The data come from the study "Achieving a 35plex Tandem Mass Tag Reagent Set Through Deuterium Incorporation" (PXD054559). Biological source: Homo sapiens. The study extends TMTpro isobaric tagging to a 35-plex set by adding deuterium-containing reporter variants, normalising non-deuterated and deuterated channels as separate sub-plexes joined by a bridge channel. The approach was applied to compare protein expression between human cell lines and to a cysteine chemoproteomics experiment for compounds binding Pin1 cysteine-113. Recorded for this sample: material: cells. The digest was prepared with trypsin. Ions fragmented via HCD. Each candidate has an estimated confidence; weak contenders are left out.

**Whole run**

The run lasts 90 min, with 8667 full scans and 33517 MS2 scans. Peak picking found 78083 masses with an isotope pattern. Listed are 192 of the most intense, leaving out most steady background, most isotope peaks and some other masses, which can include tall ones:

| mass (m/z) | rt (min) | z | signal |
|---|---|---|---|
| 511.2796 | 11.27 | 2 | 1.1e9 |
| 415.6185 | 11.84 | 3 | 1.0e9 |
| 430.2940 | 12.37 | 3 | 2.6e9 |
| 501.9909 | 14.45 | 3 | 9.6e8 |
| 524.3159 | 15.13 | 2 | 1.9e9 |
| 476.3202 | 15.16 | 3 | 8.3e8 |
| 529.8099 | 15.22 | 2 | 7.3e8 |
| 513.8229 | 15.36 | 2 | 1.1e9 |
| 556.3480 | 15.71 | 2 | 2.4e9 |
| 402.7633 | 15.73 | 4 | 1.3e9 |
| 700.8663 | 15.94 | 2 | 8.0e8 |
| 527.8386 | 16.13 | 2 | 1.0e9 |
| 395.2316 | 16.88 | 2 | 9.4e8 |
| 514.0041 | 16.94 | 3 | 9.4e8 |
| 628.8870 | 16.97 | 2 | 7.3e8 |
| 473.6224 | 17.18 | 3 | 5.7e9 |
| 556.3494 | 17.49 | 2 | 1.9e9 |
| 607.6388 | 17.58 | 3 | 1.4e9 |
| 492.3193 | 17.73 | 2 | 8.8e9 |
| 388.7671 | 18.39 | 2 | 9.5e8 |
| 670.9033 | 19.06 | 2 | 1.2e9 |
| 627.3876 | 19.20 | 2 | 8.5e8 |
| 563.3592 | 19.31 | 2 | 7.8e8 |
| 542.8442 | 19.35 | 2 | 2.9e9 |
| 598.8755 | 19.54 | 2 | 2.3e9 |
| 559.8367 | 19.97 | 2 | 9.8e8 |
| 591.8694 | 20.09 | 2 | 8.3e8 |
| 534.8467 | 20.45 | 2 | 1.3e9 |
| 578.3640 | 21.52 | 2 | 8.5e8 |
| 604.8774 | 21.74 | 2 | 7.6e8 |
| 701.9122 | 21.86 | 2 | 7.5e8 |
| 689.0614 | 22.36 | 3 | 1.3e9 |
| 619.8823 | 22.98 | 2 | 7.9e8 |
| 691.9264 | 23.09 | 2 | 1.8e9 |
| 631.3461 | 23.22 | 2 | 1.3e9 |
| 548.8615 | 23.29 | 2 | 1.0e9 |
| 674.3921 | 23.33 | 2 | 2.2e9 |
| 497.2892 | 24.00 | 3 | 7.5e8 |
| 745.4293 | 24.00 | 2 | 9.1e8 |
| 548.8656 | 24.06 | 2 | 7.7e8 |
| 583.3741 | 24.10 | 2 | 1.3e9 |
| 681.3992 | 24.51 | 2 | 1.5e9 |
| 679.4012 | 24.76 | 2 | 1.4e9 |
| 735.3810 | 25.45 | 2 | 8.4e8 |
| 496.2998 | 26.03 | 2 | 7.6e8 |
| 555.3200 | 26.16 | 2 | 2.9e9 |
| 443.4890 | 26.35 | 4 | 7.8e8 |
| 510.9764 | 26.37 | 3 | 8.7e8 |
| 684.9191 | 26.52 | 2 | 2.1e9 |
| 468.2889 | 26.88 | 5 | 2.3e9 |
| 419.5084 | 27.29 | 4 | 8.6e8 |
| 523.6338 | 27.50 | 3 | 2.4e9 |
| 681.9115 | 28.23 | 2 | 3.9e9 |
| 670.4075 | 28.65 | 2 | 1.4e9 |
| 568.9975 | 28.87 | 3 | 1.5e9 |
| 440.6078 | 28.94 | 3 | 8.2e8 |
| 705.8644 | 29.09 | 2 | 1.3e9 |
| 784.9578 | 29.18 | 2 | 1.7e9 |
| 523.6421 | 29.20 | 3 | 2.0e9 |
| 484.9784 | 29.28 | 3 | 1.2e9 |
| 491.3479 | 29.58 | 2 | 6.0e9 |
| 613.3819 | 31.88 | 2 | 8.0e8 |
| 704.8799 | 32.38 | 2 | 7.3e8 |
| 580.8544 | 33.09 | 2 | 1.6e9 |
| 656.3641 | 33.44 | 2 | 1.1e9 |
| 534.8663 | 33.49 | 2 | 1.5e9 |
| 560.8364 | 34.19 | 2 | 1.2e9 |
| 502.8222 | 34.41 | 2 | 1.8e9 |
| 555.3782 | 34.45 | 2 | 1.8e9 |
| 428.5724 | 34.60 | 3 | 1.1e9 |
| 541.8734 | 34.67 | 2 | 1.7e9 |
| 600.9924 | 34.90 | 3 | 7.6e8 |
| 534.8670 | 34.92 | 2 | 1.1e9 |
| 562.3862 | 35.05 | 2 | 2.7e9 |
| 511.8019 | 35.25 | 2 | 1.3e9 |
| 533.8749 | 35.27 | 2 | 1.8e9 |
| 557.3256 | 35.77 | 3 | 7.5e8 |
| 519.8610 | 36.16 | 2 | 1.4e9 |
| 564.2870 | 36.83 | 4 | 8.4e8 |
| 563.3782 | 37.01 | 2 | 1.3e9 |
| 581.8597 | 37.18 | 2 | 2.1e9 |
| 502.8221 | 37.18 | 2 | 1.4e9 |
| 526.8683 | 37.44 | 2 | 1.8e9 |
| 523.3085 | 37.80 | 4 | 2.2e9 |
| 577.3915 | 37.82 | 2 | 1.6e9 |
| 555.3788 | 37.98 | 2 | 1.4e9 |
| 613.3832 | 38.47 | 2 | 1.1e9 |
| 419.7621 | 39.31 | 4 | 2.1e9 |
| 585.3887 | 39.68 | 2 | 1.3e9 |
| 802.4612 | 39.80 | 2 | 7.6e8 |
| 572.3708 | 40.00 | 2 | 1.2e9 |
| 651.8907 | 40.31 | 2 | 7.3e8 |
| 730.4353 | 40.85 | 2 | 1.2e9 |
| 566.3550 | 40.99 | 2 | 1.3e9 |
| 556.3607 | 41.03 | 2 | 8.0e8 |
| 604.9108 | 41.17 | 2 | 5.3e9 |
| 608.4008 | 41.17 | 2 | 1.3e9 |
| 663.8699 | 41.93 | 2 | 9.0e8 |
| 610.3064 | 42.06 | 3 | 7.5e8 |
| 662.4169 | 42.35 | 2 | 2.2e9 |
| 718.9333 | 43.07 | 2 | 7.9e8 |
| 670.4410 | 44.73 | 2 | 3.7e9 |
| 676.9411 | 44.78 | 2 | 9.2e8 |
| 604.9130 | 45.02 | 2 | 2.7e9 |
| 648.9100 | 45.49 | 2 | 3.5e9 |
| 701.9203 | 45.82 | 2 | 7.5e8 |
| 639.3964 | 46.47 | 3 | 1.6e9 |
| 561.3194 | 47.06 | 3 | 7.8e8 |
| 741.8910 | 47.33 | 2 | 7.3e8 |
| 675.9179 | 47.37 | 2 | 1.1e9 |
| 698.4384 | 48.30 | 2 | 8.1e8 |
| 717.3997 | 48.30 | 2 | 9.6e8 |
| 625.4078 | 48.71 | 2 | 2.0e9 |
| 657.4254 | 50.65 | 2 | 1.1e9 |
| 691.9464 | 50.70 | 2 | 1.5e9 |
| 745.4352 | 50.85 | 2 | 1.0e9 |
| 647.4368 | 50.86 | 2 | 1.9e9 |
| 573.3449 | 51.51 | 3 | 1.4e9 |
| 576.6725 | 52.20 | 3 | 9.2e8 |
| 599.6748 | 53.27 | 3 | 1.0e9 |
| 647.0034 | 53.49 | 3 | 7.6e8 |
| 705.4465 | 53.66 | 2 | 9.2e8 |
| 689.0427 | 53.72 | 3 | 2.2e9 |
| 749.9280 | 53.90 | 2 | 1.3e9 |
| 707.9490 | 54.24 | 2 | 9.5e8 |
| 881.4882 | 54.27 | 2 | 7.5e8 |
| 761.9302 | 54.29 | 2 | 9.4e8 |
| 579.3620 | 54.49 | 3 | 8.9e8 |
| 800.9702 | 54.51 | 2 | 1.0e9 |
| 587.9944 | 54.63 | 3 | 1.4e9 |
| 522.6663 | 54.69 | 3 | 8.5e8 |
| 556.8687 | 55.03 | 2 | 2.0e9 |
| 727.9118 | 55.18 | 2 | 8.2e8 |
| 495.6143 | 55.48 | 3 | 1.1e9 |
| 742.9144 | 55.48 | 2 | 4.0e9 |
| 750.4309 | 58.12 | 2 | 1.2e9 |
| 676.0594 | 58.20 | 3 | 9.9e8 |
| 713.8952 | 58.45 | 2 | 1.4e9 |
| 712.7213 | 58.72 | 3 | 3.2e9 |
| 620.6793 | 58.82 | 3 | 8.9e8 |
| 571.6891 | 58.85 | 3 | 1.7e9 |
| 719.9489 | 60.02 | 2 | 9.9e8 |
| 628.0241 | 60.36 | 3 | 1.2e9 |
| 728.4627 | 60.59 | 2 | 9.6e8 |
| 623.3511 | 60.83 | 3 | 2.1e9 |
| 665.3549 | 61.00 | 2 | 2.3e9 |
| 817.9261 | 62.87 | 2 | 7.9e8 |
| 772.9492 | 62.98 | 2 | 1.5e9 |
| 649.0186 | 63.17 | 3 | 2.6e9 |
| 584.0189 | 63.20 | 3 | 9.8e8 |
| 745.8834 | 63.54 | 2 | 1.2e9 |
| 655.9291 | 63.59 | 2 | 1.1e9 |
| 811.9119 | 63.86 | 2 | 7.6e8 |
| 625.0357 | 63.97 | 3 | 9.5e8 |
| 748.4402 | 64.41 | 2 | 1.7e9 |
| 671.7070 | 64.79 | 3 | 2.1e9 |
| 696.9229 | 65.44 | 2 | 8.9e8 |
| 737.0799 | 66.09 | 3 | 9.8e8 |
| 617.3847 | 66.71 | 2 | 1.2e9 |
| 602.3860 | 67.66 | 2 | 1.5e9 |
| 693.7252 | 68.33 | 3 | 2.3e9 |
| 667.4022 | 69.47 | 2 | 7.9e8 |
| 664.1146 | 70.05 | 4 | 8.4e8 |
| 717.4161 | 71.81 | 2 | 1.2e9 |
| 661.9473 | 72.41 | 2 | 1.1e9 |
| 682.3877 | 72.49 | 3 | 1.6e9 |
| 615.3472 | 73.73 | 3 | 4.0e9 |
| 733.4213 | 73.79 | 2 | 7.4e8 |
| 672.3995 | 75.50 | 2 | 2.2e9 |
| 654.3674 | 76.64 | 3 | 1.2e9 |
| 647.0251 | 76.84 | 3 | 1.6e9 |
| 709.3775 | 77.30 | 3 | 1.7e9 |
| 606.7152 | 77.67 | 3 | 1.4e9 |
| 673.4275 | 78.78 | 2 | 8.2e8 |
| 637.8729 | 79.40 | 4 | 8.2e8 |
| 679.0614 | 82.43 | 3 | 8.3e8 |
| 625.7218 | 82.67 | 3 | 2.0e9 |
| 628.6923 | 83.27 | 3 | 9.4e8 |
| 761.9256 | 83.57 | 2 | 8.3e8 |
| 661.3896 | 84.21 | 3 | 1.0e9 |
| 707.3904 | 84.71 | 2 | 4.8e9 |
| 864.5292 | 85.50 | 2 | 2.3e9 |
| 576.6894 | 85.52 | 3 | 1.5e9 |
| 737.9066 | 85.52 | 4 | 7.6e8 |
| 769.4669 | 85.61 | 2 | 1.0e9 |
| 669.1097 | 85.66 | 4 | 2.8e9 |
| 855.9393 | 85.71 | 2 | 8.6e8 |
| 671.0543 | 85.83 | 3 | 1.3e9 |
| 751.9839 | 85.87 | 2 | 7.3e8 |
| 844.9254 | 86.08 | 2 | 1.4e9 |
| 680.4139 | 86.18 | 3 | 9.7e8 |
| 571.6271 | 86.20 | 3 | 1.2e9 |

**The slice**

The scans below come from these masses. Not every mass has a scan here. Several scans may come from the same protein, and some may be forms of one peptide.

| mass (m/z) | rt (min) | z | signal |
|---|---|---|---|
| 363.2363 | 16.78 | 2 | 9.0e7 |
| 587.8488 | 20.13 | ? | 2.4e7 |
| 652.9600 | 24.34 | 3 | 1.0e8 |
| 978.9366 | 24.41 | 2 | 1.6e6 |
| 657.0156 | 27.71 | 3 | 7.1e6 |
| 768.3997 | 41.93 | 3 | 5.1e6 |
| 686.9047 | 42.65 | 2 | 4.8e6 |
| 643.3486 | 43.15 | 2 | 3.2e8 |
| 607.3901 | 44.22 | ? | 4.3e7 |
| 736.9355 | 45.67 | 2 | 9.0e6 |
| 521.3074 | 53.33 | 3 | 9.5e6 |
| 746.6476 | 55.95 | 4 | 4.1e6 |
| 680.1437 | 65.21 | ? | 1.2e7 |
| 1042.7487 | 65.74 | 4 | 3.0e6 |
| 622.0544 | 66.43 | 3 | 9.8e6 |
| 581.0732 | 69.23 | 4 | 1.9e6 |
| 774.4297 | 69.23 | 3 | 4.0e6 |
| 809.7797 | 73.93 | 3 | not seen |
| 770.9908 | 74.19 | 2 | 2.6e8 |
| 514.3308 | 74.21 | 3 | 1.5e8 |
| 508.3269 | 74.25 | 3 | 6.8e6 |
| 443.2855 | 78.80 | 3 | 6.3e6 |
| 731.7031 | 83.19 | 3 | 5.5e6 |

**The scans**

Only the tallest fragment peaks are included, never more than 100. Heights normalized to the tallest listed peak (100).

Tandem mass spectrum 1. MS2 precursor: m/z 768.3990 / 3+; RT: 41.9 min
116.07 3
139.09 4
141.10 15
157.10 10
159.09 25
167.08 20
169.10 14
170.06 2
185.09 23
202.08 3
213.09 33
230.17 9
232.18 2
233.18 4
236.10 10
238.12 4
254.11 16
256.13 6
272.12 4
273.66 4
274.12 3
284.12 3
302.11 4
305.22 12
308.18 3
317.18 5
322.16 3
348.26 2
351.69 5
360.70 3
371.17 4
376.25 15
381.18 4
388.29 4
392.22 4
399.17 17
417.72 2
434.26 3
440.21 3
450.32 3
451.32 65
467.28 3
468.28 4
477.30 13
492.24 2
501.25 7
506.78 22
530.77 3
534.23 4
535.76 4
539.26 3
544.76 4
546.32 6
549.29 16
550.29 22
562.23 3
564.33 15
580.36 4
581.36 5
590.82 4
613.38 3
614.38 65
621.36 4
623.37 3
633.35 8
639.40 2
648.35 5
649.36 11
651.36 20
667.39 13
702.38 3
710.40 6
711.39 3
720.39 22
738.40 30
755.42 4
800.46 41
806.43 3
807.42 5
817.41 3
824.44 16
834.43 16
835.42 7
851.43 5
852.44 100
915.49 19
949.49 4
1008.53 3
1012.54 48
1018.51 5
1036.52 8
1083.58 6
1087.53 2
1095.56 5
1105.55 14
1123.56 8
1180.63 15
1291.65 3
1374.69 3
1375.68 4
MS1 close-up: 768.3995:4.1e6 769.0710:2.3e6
Top hit: (tmtpro)-ATSSSNPSSPAPDWYK(tmtpro)
P(correct): 99%
Labelled peaks: 141.10 = internal PA-28; 157.10 = internal PS-28; 159.09 = imm. W; 167.08 = internal PS-18; 169.10 = internal PA; 185.09 = internal PS; 202.08 = internal SN; 213.09 = internal PD; 238.12 = internal SPA-18; 254.11 = internal PSS-18; 256.13 = internal SPA; 272.12 = internal PSS; 274.12 = internal DW-28; 284.12 = internal APD; 302.11 = internal DW; 305.22 = whole tag; 348.26 = a1; 376.25 = b1; 381.18 = internal PAPD; 392.22 = y3-17^2+; 399.17 = internal PDW; 440.21 = internal PSSPA; 451.32 = y1; 477.30 = b2; 506.78 = y5^2+; 546.32 = b3-18; 562.23 = internal PDWY; 564.33 = b3; 590.82 = y7^2+; 614.38 = y2; 623.37 = a4; 633.35 = b4-18; 651.36 = b4; 710.40 = a5; 720.39 = b5-18; 738.40 = b5; 800.46 = y3; 824.44 = a6; 834.43 = b6-18; 852.44 = b6; 915.49 = y4; 949.49 = b7; 1008.53 = a8; 1012.54 = y5; 1018.51 = b8-18; 1036.52 = b8; 1083.58 = y6; 1095.56 = a9; 1105.55 = b9-18; 1123.56 = b9; 1180.63 = y7; 1291.65 = b11

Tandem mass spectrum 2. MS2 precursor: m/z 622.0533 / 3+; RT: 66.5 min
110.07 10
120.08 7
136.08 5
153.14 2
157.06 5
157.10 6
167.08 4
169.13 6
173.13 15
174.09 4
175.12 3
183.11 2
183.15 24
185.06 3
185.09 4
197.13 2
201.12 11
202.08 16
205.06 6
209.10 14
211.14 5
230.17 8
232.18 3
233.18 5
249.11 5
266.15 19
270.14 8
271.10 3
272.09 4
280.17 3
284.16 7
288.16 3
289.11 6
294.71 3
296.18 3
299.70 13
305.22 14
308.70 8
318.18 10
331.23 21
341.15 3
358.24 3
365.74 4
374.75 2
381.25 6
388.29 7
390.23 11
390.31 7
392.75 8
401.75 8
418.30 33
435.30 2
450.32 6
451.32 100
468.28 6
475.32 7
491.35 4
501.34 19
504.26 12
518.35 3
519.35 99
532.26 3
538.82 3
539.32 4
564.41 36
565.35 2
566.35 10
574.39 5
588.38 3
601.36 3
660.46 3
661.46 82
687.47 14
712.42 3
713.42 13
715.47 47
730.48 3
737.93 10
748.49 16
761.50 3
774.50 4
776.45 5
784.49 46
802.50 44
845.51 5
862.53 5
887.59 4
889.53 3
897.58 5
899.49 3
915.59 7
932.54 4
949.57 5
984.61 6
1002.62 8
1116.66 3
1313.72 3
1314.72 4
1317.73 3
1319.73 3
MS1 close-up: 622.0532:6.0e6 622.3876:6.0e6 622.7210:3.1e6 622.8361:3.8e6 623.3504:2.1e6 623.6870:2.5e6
Top hit: (tmtpro)-LTPVSLSNSPIK(tmtpro)
P(correct): 99%
Labelled peaks: 157.10 = internal SP-28; 167.08 = internal SP-18; 169.13 = internal PV-28; 173.13 = internal SL-28; 174.09 = internal SN-28; 183.11 = internal SL-18; 183.15 = internal PI-28; 185.09 = internal SP; 197.13 = internal PV; 201.12 = internal SL; 202.08 = internal SN; 211.14 = internal PI; 266.15 = internal PVS-18; 270.14 = internal SLS-18; 271.10 = internal SNS-18; 284.16 = internal PVS; 288.16 = internal SLS; 289.11 = internal SNS; 305.22 = whole tag; 331.23 = y3^2+; 365.74 = y4-18^2+; 374.75 = y4^2+; 390.31 = a1; 418.30 = b1; 451.32 = y1; 491.35 = a2; 501.34 = b2-18; 519.35 = b2; 564.41 = y2; 661.46 = y3; 687.47 = a4; 715.47 = b4; 730.48 = y4-18; 748.49 = y4; 774.50 = a5; 784.49 = b5-18; 802.50 = b5; 845.51 = y5-17; 862.53 = y5; 887.59 = a6; 897.58 = b6-18; 915.59 = b6; 932.54 = y6-17; 949.57 = y6; 984.61 = b7-18; 1002.62 = b7; 1116.66 = b8

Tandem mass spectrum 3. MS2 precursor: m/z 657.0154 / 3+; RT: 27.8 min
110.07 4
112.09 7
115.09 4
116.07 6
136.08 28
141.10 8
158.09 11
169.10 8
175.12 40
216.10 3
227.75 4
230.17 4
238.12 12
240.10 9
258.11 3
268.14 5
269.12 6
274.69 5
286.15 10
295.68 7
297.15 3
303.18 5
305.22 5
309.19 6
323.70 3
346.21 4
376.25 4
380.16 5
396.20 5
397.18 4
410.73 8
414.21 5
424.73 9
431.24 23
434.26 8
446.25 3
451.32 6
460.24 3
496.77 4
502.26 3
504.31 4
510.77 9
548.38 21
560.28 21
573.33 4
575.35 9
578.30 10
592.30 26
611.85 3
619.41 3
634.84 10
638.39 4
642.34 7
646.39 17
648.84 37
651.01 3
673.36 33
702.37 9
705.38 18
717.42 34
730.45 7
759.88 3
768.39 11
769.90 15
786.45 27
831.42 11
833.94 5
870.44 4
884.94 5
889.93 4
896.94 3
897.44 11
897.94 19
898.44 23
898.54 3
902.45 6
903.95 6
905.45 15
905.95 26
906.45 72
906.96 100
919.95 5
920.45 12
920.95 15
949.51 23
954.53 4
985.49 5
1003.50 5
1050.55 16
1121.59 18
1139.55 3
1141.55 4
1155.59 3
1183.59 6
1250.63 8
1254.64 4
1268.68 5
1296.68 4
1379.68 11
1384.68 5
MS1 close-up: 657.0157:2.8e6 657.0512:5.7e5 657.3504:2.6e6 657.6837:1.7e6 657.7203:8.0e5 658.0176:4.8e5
Top hit: (tmtpro)-EREEATYLLEQQR
P(correct): 99%
Labelled peaks: 112.09 = imm. R-17; 136.08 = imm. Y; 158.09 = y1-17; 175.12 = y1; 240.10 = internal EQ-18; 258.11 = internal EQ; 286.15 = y2-17; 295.68 = b2^2+; 303.18 = y2; 305.22 = whole tag; 414.21 = y3-17; 424.73 = b4^2+; 431.24 = y3; 434.26 = b1; 460.24 = b5^2+; 502.26 = b6-17^2+; 510.77 = b6^2+; 560.28 = y4; 573.33 = b2-17; 592.30 = b7^2+; 648.84 = b8^2+; 651.01 = prec-18^3+; 673.36 = y5; 702.37 = b3-17; 705.38 = b9^2+; 759.88 = y12-17^2+; 768.39 = y12^2+; 769.90 = b10^2+; 786.45 = y6; 831.42 = b4-17; 833.94 = b11^2+; 902.45 = b5-17; 949.51 = y7; 1003.50 = b6-17; 1050.55 = y8; 1121.59 = y9; 1155.59 = a7; 1183.59 = b7; 1250.63 = y10; 1268.68 = a8; 1296.68 = b8; 1379.68 = y11

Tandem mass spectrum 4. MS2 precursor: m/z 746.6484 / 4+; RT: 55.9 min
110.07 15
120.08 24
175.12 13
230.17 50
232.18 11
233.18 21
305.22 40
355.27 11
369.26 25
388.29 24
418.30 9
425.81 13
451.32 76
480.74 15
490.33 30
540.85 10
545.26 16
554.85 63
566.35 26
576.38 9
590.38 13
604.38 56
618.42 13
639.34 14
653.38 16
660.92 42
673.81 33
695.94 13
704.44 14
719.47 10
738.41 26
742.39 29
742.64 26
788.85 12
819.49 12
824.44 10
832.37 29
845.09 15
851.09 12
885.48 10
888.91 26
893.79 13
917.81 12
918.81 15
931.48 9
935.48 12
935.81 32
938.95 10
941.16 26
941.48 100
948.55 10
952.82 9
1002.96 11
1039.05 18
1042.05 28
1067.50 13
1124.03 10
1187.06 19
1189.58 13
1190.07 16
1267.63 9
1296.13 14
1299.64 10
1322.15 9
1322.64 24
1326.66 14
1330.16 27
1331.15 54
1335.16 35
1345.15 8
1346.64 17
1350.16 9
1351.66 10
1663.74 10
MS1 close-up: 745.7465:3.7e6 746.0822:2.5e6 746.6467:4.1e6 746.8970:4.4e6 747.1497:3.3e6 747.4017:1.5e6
Top hit: no reliable match

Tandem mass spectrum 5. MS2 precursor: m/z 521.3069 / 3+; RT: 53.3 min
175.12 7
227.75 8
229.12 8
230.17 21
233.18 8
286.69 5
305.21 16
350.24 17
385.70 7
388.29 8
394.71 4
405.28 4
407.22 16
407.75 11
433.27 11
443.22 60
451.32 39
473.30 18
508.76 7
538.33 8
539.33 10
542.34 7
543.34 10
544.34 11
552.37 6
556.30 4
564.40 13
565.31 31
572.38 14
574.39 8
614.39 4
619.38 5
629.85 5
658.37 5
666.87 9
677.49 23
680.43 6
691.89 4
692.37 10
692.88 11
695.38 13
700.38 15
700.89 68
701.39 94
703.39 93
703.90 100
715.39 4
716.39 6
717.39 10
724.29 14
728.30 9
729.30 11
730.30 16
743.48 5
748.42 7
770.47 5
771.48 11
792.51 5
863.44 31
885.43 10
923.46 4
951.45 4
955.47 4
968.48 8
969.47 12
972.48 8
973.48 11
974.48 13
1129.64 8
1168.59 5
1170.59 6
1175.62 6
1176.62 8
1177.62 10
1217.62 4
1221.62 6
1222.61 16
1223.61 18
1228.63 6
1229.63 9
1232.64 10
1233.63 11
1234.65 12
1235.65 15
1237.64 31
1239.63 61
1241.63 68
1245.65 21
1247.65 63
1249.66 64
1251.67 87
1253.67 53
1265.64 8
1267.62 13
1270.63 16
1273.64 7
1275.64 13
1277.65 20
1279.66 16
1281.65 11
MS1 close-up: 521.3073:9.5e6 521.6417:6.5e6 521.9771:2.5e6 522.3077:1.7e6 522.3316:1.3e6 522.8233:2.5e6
Top hit: (tmtpro)-QSVEDILK(tmtpro) + a sodium ion in place of a proton (+21.982 Da) (site open)
P(correct): 40%
Labelled peaks: 305.21 = whole tag; 405.28 = a1; 407.75 = y4^2+; 433.27 = b1; 451.32 = y1; 564.40 = y2; 619.38 = b3; 677.49 = y3; 748.42 = b4; 885.43 = b5; 1129.64 = y7

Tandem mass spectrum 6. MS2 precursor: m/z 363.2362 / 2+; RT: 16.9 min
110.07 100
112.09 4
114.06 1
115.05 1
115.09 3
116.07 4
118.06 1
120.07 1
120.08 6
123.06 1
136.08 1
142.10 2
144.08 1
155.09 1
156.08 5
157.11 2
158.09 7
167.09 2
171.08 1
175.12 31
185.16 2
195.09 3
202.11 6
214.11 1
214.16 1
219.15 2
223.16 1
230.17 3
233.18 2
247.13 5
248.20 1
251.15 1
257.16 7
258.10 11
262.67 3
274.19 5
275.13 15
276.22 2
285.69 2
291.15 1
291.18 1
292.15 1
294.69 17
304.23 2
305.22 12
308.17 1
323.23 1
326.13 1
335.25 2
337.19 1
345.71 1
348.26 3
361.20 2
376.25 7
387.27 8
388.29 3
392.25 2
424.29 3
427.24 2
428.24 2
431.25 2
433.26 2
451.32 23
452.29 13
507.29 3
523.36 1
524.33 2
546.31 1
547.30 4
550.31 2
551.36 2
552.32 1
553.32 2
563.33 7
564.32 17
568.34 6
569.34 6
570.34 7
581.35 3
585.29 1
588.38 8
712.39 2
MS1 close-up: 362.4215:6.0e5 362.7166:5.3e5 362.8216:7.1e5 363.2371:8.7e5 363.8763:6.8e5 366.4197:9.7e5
Top hit: unknown

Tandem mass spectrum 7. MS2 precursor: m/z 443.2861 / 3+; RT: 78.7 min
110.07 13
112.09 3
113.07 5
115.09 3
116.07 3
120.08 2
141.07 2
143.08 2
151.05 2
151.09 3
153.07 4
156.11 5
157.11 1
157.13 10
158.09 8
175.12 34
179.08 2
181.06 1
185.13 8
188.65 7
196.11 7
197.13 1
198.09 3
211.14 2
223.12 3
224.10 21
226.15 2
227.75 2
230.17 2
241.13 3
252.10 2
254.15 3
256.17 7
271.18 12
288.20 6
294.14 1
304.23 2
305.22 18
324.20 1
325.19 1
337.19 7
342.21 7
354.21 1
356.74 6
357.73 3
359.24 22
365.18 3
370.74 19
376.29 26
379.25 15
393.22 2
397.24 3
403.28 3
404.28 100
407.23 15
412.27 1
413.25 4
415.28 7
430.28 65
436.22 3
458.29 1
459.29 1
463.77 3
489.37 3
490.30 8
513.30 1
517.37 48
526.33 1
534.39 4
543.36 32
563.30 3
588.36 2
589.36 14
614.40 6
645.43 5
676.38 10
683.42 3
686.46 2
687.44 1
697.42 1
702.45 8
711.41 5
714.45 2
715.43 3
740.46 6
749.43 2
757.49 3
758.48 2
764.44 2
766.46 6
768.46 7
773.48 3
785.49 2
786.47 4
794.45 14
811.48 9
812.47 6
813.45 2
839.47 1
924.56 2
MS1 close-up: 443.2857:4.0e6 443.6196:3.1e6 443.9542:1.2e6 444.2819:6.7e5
Top hit: (tmtpro)-VLQS(-h2o)ALAAIR
P(correct): 90%
Labelled peaks: 112.09 = imm. R-17; 113.07 = internal S(-h2o)A-28; 115.09 = internal AA-28; 141.07 = internal S(-h2o)A; 143.08 = internal AA; 157.11 = y1-18; 157.13 = internal AL-28; 158.09 = y1-17; 175.12 = y1; 185.13 = internal AL; 198.09 = internal QS(-h2o); 254.15 = internal S(-h2o)AL; 256.17 = internal ALA; 271.18 = y2-17; 288.20 = y2; 305.22 = whole tag; 325.19 = internal S(-h2o)ALA; 342.21 = y7^2+; 359.24 = y3; 376.29 = a1; 397.24 = y8-18^2+; 404.28 = b1; 412.27 = y4-18; 413.25 = y4-17; 430.28 = y4; 489.37 = a2; 517.37 = b2; 526.33 = y5-17; 543.36 = y5; 614.40 = y6; 645.43 = b3; 683.42 = y7; 697.42 = b4-17; 714.45 = b4; 757.49 = a5; 768.46 = b5-17; 785.49 = b5; 794.45 = y8-17; 811.48 = y8; 924.56 = y9

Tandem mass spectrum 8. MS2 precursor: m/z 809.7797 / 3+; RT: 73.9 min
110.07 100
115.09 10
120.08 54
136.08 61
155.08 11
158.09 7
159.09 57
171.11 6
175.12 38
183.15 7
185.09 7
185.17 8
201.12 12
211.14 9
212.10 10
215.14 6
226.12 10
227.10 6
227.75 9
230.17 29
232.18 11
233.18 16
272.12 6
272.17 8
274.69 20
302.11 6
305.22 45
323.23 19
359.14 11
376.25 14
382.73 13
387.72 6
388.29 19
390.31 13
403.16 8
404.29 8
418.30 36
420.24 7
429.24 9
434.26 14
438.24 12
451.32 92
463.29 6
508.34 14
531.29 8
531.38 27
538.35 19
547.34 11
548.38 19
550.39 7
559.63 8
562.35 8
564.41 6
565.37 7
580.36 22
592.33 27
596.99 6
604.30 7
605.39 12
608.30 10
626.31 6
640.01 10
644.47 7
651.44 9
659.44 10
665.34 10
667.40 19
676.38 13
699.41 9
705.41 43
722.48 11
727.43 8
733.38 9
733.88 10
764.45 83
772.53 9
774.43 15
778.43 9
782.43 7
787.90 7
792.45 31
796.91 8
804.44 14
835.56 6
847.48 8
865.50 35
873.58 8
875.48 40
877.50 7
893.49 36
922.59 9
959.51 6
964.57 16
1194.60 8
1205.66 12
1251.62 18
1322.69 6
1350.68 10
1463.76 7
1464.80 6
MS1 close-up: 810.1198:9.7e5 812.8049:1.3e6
Top hit: (tmtpro)-ASEISTWDGVIVTPSEK(tmtpro)
P(correct): 99%
Labelled peaks: 159.09 = imm. W; 272.12 = internal DGV; 305.22 = whole tag; 359.14 = internal WDG; 376.25 = b1; 382.73 = y4^2+; 403.16 = internal TWD; 451.32 = y1; 463.29 = b2; 562.35 = y2-18; 580.36 = y2; 592.33 = b3; 667.40 = y3; 705.41 = b4; 764.45 = y4; 774.43 = b5-18; 792.45 = b5; 847.48 = y5-18; 865.50 = y5; 875.48 = b6-18; 893.49 = b6; 964.57 = y6; 1194.60 = b8; 1251.62 = b9; 1350.68 = b10; 1463.76 = b11

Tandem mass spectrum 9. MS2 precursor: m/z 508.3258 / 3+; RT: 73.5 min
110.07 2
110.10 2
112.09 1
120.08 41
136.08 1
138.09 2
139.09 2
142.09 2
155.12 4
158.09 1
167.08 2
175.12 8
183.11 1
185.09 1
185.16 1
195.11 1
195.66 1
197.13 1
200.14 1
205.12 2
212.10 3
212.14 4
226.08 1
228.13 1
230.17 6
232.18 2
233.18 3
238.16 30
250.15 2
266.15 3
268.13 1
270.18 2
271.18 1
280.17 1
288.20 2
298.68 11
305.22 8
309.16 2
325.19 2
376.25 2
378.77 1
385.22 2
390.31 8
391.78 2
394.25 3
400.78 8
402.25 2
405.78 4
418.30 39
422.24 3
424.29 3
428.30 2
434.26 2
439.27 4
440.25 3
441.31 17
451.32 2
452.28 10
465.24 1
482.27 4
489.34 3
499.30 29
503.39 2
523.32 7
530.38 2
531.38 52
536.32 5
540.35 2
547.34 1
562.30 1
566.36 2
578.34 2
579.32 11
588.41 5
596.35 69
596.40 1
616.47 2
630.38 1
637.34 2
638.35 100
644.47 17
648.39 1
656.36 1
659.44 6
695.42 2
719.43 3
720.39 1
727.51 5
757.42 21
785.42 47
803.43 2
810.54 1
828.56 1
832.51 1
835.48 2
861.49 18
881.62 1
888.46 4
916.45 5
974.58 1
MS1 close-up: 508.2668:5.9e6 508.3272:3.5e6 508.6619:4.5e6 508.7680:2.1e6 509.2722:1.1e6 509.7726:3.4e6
Top hit: (tmtpro)-ILIT(-h2o)TVPPNLR
P(correct): 55%
Other possibilities: (tmtpro)-ILITT(-h2o)VPPNLR (confidence 30%)
Labelled peaks (first sequence): 112.09 = imm. R-17; 158.09 = y1-17; 167.08 = internal T(-h2o)T-18; 175.12 = y1; 185.09 = internal T(-h2o)T; 195.11 = internal PP; 197.13 = internal IT(-h2o); 200.14 = internal NL-28; 212.10 = internal PN; 228.13 = internal NL; 250.15 = y4^2+; 271.18 = y2-17; 288.20 = y2; 298.68 = y5^2+; 305.22 = whole tag; 309.16 = internal PPN; 325.19 = internal PNL; 385.22 = y3-17; 390.31 = a1; 402.25 = y3; 418.30 = b1; 422.24 = internal PPNL; 482.27 = y4-17; 499.30 = y4; 503.39 = a2; 531.38 = b2; 579.32 = y5-17; 596.35 = y5; 616.47 = a3; 644.47 = b3; 695.42 = y6; 727.51 = b4; 810.54 = b5-18; 828.56 = b5; 861.49 = y8-18; 974.58 = y9-18

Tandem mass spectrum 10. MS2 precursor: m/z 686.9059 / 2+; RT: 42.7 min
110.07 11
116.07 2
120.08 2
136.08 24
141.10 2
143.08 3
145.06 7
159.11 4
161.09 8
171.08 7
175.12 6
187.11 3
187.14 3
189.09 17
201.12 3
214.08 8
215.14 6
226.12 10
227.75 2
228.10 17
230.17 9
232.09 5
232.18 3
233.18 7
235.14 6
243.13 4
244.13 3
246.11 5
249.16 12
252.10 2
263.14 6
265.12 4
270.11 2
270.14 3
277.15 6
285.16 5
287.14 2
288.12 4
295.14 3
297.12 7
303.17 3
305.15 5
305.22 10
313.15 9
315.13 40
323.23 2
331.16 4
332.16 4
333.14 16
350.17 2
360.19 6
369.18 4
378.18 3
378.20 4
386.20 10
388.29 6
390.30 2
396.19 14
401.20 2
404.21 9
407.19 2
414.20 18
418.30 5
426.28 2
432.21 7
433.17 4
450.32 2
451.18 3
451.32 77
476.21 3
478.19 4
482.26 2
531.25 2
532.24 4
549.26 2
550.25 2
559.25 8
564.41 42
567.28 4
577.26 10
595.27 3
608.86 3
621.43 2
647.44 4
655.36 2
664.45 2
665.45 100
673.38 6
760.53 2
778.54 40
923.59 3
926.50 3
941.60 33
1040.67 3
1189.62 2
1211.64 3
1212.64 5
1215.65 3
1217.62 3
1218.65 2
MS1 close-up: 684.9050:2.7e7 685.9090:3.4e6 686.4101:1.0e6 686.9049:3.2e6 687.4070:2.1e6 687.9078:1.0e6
Top hit: TSGSVYITLK(tmtpro)
P(correct): 99%
Labelled peaks: 136.08 = imm. Y; 145.06 = internal SG; 159.11 = internal SV-28; 161.09 = a2; 171.08 = b2-18; 187.11 = internal SV; 187.14 = internal IT-28; 189.09 = b2; 214.08 = internal SGS-18; 215.14 = internal IT; 226.12 = internal GSV-18; 228.10 = b3-18; 232.09 = internal SGS; 235.14 = internal VY-28; 244.13 = internal GSV; 246.11 = b3; 249.16 = internal YI-28; 263.14 = internal VY; 277.15 = internal YI; 305.15 = a4; 305.22 = whole tag; 315.13 = b4-18; 331.16 = internal SGSV; 332.16 = internal SVY-18; 333.14 = b4; 350.17 = internal SVY; 360.19 = internal YIT-18; 378.20 = internal YIT; 404.21 = a5; 407.19 = internal GSVY; 414.20 = b5-18; 432.21 = b5; 451.32 = y1; 564.41 = y2; 567.28 = a6; 577.26 = b6-18; 595.27 = b6; 647.44 = y3-18; 665.45 = y3; 760.53 = y4-18; 778.54 = y4; 923.59 = y5-18; 941.60 = y5; 1040.67 = y6

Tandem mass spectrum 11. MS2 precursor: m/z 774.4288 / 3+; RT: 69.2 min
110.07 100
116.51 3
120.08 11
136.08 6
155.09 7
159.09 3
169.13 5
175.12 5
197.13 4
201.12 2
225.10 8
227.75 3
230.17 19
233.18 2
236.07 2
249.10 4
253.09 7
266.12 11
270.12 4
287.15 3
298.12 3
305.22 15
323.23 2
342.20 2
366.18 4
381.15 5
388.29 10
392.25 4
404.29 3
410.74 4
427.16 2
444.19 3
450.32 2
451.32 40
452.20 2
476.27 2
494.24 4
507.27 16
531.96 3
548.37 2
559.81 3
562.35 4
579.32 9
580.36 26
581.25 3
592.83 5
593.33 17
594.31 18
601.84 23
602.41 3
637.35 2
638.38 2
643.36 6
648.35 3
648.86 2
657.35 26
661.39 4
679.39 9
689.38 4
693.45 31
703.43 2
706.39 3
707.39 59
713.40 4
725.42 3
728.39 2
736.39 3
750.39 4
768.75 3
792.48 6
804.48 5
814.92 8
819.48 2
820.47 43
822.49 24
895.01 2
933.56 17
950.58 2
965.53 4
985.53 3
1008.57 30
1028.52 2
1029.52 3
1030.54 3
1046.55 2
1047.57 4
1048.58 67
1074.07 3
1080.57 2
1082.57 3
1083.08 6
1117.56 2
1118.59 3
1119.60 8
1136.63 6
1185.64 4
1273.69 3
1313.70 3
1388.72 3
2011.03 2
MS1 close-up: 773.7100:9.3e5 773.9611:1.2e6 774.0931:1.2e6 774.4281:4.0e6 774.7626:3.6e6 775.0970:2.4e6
Top hit: (tmtpro)-SDSLILDHQWELEK(tmtpro)
P(correct): 99%
Labelled peaks: 110.07 = imm. H; 159.09 = imm. W; 201.12 = internal SL; 225.10 = internal DH-28; 253.09 = internal DH; 266.12 = internal HQ; 305.22 = whole tag; 342.20 = internal ILD; 366.18 = internal LDH; 381.15 = internal DHQ; 392.25 = b1; 444.19 = internal QWE; 451.32 = y1; 452.20 = internal HQW; 494.24 = internal LDHQ; 507.27 = b2; 559.81 = y6-18^2+; 562.35 = y2-18; 580.36 = y2; 581.25 = internal HQWE; 593.33 = b8^2+; 594.31 = b3; 637.35 = y7^2+; 648.35 = b9-18^2+; 657.35 = b9^2+; 679.39 = a4; 689.38 = b4-18; 693.45 = y3; 707.39 = b4; 768.75 = prec-17^3+; 792.48 = a5; 804.48 = y4-18; 814.92 = b11^2+; 820.47 = b5; 822.49 = y4; 933.56 = b6; 1008.57 = y5; 1048.58 = b7; 1119.60 = y6-17; 1136.63 = y6; 1185.64 = b8; 1273.69 = y7; 1313.70 = b9; 1388.72 = y8

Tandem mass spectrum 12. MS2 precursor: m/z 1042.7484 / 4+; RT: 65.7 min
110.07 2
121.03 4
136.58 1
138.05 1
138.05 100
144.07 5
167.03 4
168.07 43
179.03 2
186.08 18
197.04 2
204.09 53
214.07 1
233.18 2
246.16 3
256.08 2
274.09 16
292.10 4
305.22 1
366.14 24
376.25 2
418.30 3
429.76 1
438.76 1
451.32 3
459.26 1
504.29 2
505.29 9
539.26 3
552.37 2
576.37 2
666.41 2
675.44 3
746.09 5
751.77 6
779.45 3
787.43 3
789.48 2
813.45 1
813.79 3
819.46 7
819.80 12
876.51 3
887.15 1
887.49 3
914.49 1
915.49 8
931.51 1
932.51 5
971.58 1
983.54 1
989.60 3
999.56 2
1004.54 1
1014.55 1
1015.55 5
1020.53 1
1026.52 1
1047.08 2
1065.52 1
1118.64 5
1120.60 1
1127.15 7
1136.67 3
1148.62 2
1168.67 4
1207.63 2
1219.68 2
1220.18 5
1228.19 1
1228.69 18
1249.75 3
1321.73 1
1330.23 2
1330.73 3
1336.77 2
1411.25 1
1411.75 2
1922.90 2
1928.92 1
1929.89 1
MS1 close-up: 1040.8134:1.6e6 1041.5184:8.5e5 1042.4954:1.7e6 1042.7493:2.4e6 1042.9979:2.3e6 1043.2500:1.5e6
Top hit: (tmtpro)-LSAVNSIFLSHN(HexNAc4Hex5NeuAc1)NTK(tmtpro) selected as M+1
P(correct): 90%
Labelled peaks: 110.07 = imm. H; 138.05 = HexNAc fragment; 144.07 = HexNAc fragment; 168.07 = HexNAc-2H2O; 186.08 = HexNAc-H2O; 204.09 = HexNAc; 274.09 = NeuAc-H2O; 292.10 = NeuAc; 305.22 = whole tag; 366.14 = HexHexNAc; 418.30 = b1; 451.32 = y1; 459.26 = y5^2+; 552.37 = y2; 576.37 = b3; 666.41 = y3; 675.44 = b4; 751.77 = Y0^3+; 789.48 = b5; 819.46 = Y1^3+; 819.80 = Y1^3+ isotope; 876.51 = b6; 887.15 = Y2^3+; 887.49 = Y2^3+ isotope; 971.58 = b7-18; 989.60 = b7; 1004.54 = y6; 1127.15 = Y0^2+; 1136.67 = b8; 1228.69 = Y1^2+; 1249.75 = b9; 1330.23 = Y2^2+; 1330.73 = Y2^2+ isotope; 1336.77 = b10; 1411.25 = Y3^2+; 1411.75 = Y3^2+ isotope

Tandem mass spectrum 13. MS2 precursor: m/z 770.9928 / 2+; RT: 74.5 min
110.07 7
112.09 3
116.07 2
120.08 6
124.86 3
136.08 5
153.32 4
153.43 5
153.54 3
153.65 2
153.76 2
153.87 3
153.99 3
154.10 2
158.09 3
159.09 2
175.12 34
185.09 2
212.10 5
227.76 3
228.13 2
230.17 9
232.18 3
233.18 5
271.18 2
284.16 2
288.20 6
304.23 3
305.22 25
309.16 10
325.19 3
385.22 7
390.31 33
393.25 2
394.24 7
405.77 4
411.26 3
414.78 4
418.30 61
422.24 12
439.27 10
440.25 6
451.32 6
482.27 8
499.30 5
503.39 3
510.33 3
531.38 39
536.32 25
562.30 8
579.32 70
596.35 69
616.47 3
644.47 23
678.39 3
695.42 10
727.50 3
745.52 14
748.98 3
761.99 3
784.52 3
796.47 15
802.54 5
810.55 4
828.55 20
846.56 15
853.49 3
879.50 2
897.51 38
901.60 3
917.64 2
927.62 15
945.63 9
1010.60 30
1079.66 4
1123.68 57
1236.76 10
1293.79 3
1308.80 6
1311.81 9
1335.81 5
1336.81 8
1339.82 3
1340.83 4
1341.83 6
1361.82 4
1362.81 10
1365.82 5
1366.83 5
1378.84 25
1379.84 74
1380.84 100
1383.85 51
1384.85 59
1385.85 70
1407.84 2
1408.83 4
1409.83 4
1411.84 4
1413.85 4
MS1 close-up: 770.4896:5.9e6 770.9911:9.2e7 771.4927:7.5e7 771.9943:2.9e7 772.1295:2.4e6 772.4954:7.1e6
Top hit: (tmtpro)-ILITTVPPNLR
P(correct): 99%
Labelled peaks: 112.09 = imm. R-17; 158.09 = y1-17; 175.12 = y1; 212.10 = internal PN; 228.13 = internal NL; 271.18 = y2-17; 288.20 = y2; 305.22 = whole tag; 309.16 = internal PPN; 325.19 = internal PNL; 385.22 = y3-17; 390.31 = a1; 418.30 = b1; 422.24 = internal PPNL; 482.27 = y4-17; 499.30 = y4; 503.39 = a2; 531.38 = b2; 579.32 = y5-17; 596.35 = y5; 616.47 = a3; 644.47 = b3; 678.39 = y6-17; 695.42 = y6; 727.50 = b4-18; 745.52 = b4; 761.99 = prec-18^2+; 796.47 = y7; 828.55 = b5-18; 846.56 = b5; 879.50 = y8-18; 897.51 = y8; 917.64 = a6; 927.62 = b6-18; 945.63 = b6; 1010.60 = y9; 1123.68 = y10

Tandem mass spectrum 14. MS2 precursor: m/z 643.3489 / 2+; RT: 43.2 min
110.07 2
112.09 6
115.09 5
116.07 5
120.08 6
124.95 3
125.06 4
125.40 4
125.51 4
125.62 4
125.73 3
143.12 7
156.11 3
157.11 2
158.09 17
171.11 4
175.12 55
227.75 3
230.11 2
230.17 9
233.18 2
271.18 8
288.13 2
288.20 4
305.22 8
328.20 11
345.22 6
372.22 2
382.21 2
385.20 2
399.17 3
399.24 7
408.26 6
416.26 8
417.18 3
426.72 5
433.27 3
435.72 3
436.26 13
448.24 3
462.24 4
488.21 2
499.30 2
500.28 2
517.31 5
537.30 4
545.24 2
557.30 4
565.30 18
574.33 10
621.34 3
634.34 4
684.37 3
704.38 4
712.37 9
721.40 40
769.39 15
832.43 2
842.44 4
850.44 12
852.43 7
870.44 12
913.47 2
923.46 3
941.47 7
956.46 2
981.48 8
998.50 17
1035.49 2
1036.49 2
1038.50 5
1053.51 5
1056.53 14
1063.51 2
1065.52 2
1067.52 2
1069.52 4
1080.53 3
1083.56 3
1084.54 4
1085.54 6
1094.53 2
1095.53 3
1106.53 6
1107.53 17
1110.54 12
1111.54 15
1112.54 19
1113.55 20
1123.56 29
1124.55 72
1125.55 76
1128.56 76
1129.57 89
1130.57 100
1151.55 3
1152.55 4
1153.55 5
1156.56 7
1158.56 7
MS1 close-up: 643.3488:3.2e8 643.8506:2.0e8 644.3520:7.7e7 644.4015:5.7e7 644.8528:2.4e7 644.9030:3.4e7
Top hit: (tmtpro)-MEFGTAGLR
P(correct): 99%
Labelled peaks: 112.09 = imm. R-17; 120.08 = imm. F; 157.11 = y1-18; 158.09 = y1-17; 175.12 = y1; 230.11 = internal GTA; 271.18 = y2-17; 288.20 = y2; 305.22 = whole tag; 328.20 = y3-17; 345.22 = y3; 399.24 = y4-17; 408.26 = a1; 416.26 = y4; 436.26 = b1; 499.30 = y5-18; 500.28 = y5-17; 517.31 = y5; 537.30 = a2; 557.30 = y6-17; 565.30 = b2; 574.33 = y6; 634.34 = prec-18^2+; 684.37 = a3; 704.38 = y7-17; 712.37 = b3; 721.40 = y7; 769.39 = b4; 832.43 = y8-18; 842.44 = a5; 850.44 = y8; 852.43 = b5-18; 870.44 = b5; 913.47 = a6; 923.46 = b6-18; 941.47 = b6; 998.50 = b7

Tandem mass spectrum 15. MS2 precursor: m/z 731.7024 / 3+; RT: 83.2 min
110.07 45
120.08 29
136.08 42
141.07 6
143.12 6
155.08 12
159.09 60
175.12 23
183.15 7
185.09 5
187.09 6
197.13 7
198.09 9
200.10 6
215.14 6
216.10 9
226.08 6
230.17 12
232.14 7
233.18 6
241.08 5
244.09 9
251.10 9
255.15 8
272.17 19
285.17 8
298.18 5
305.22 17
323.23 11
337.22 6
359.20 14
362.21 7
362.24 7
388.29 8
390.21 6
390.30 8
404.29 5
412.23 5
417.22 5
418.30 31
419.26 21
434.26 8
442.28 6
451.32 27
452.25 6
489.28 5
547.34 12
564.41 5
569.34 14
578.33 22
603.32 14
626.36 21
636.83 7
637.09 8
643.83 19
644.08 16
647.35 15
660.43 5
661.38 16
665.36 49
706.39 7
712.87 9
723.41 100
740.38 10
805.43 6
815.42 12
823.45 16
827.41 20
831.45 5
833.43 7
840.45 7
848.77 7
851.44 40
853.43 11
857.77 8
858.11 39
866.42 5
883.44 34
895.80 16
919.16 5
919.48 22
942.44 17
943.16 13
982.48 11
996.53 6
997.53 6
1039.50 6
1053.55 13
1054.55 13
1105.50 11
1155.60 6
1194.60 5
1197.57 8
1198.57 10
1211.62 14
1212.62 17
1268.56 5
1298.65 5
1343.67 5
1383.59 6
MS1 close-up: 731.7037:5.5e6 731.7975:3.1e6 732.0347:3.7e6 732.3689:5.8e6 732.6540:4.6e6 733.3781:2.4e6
Top hit: (tmtpro)-IC(cam)SWMGTGLC(cam)PGPLSPR
P(correct): 99%
Labelled peaks: 155.08 = internal PG; 159.09 = imm. W; 175.12 = y1; 185.09 = internal SP; 198.09 = internal GTG-18; 216.10 = internal GTG; 255.15 = y2-17; 272.17 = y2; 285.17 = y5^2+; 298.18 = internal PLS; 305.22 = whole tag; 359.20 = y3; 362.21 = y7^2+; 390.30 = a1; 418.30 = b1; 452.25 = internal PGPLS; 569.34 = y5; 578.33 = b2; 626.36 = y6; 647.35 = b3-18; 665.36 = b3; 706.39 = y7-17; 723.41 = y7; 823.45 = a4; 833.43 = b4-18; 851.44 = b4; 866.42 = y8-17; 883.44 = y8; 982.48 = b5; 996.53 = y9; 997.53 = y9 isotope; 1039.50 = b6; 1053.55 = y10; 1054.55 = y10 isotope; 1194.60 = y12-17; 1197.57 = b8; 1198.57 = b8 isotope; 1211.62 = y12; 1212.62 = y12 isotope

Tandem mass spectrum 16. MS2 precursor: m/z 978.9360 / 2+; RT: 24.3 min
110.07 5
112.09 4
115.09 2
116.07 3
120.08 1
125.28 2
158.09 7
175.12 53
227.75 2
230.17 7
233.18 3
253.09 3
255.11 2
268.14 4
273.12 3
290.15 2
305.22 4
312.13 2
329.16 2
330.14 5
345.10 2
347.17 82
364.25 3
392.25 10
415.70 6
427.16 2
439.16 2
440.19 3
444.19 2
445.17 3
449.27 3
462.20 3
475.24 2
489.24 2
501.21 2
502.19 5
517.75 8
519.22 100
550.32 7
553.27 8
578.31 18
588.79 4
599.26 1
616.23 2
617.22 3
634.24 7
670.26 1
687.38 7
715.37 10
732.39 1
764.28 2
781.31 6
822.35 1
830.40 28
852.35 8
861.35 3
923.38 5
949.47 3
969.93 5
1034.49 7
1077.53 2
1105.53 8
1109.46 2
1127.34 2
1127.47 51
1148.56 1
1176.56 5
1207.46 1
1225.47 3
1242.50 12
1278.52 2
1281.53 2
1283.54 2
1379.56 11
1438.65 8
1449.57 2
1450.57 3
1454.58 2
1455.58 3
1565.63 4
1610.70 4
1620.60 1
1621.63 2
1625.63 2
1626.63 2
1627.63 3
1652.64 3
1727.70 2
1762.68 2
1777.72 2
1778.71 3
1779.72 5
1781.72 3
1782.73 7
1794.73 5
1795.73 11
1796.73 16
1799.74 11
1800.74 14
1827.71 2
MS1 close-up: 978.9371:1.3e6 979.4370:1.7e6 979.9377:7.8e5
Top hit: (tmtpro)-SGEHDFGAAFDGDGDR
P(correct): 99%
Labelled peaks: 110.07 = imm. H; 112.09 = imm. R-17; 120.08 = imm. F; 158.09 = y1-17; 175.12 = y1; 253.09 = internal HD; 273.12 = y2-17; 290.15 = y2; 305.22 = whole tag; 329.16 = y3-18; 330.14 = y3-17; 345.10 = internal DGDG; 347.17 = y3; 364.25 = a1; 392.25 = b1; 439.16 = internal GEHD; 444.19 = y4-18; 445.17 = y4-17; 449.27 = b2; 462.20 = y4; 501.21 = y5-18; 502.19 = y5-17; 519.22 = y5; 550.32 = a3; 553.27 = b8^2+; 578.31 = b3; 588.79 = b9^2+; 616.23 = y6-18; 617.22 = y6-17; 634.24 = y6; 687.38 = a4; 715.37 = b4; 764.28 = y7-17; 781.31 = y7; 830.40 = b5; 852.35 = y8; 923.38 = y9; 969.93 = prec-18^2+; 1034.49 = b7; 1077.53 = a8; 1105.53 = b8; 1109.46 = y11-18; 1127.47 = y11; 1148.56 = a9; 1176.56 = b9; 1225.47 = y12-17; 1242.50 = y12; 1379.56 = y13; 1438.65 = b11; 1565.63 = y15; 1610.70 = b13

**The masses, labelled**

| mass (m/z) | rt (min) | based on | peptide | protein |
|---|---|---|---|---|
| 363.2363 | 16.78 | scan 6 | not assigned | - |
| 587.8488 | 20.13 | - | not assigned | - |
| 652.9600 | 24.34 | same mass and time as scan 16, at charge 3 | (tmtpro)-SGEHDFGAAFDGDGDR | PGM1 |
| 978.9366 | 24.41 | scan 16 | (tmtpro)-SGEHDFGAAFDGDGDR | PGM1 |
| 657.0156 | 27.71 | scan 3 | (tmtpro)-EREEATYLLEQQR | KIF1A |
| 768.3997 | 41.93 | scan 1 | (tmtpro)-ATSSSNPSSPAPDWYK(tmtpro) | ATRX |
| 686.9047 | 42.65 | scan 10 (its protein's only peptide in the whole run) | TSGSVYITLK(tmtpro) | SRP14 (rests on one peptide) |
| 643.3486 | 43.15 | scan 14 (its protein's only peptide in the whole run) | (tmtpro)-MEFGTAGLR | PGM2 (rests on one peptide) |
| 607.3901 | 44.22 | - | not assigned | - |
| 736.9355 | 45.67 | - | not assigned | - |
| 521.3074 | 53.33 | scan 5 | (tmtpro)-QSVEDILK(tmtpro) with a sodium ion in place of a proton (+21.982 Da) (unlocalised) (only a guess) | PGM1, if the peptide is right |
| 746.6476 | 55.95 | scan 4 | not assigned | - |
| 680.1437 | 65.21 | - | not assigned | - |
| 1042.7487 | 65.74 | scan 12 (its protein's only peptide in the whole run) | (tmtpro)-LSAVNSIFLSHN(HexNAc4Hex5NeuAc1)NTK(tmtpro) selected as M+1 | ADGRE5 (rests on one peptide) |
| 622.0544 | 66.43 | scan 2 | (tmtpro)-LTPVSLSNSPIK(tmtpro) | ATRX |
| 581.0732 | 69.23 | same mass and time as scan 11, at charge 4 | (tmtpro)-SDSLILDHQWELEK(tmtpro) | KIF1A |
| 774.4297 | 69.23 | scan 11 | (tmtpro)-SDSLILDHQWELEK(tmtpro) | KIF1A |
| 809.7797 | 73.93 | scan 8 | (tmtpro)-ASEISTWDGVIVTPSEK(tmtpro) | ILF2 |
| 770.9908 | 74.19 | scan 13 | (tmtpro)-ILITTVPPNLR | ILF2 |
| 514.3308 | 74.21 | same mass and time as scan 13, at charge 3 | (tmtpro)-ILITTVPPNLR | ILF2 |
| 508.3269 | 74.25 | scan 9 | (tmtpro)-ILIT(-h2o)TVPPNLR (site uncertain) | ILF2 |
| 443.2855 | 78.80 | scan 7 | (tmtpro)-VLQS(-h2o)ALAAIR | ILF2 |
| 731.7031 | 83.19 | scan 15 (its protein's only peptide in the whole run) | (tmtpro)-IC(cam)SWMGTGLC(cam)PGPLSPR | ATAD3B (rests on one peptide) |

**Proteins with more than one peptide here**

- Scans 1 and 2: 2 peptides of Transcriptional regulator ATRX (ATRX, P46100). These scans cover residues 590-601 and 1988-2003 of its 2492 residues.
- Scans 3 and 11: 2 peptides of Kinesin-like protein KIF1A (KIF1A, Q12756). These scans cover residues 652-664 and 1368-1381 of its 1690 residues.
- Scans 7, 8, 9 and 13: 3 peptides of Interleukin enhancer-binding factor 2 (ILF2, Q12905). These scans cover residues 175-185, 197-206 and 340-356 of its 390 residues.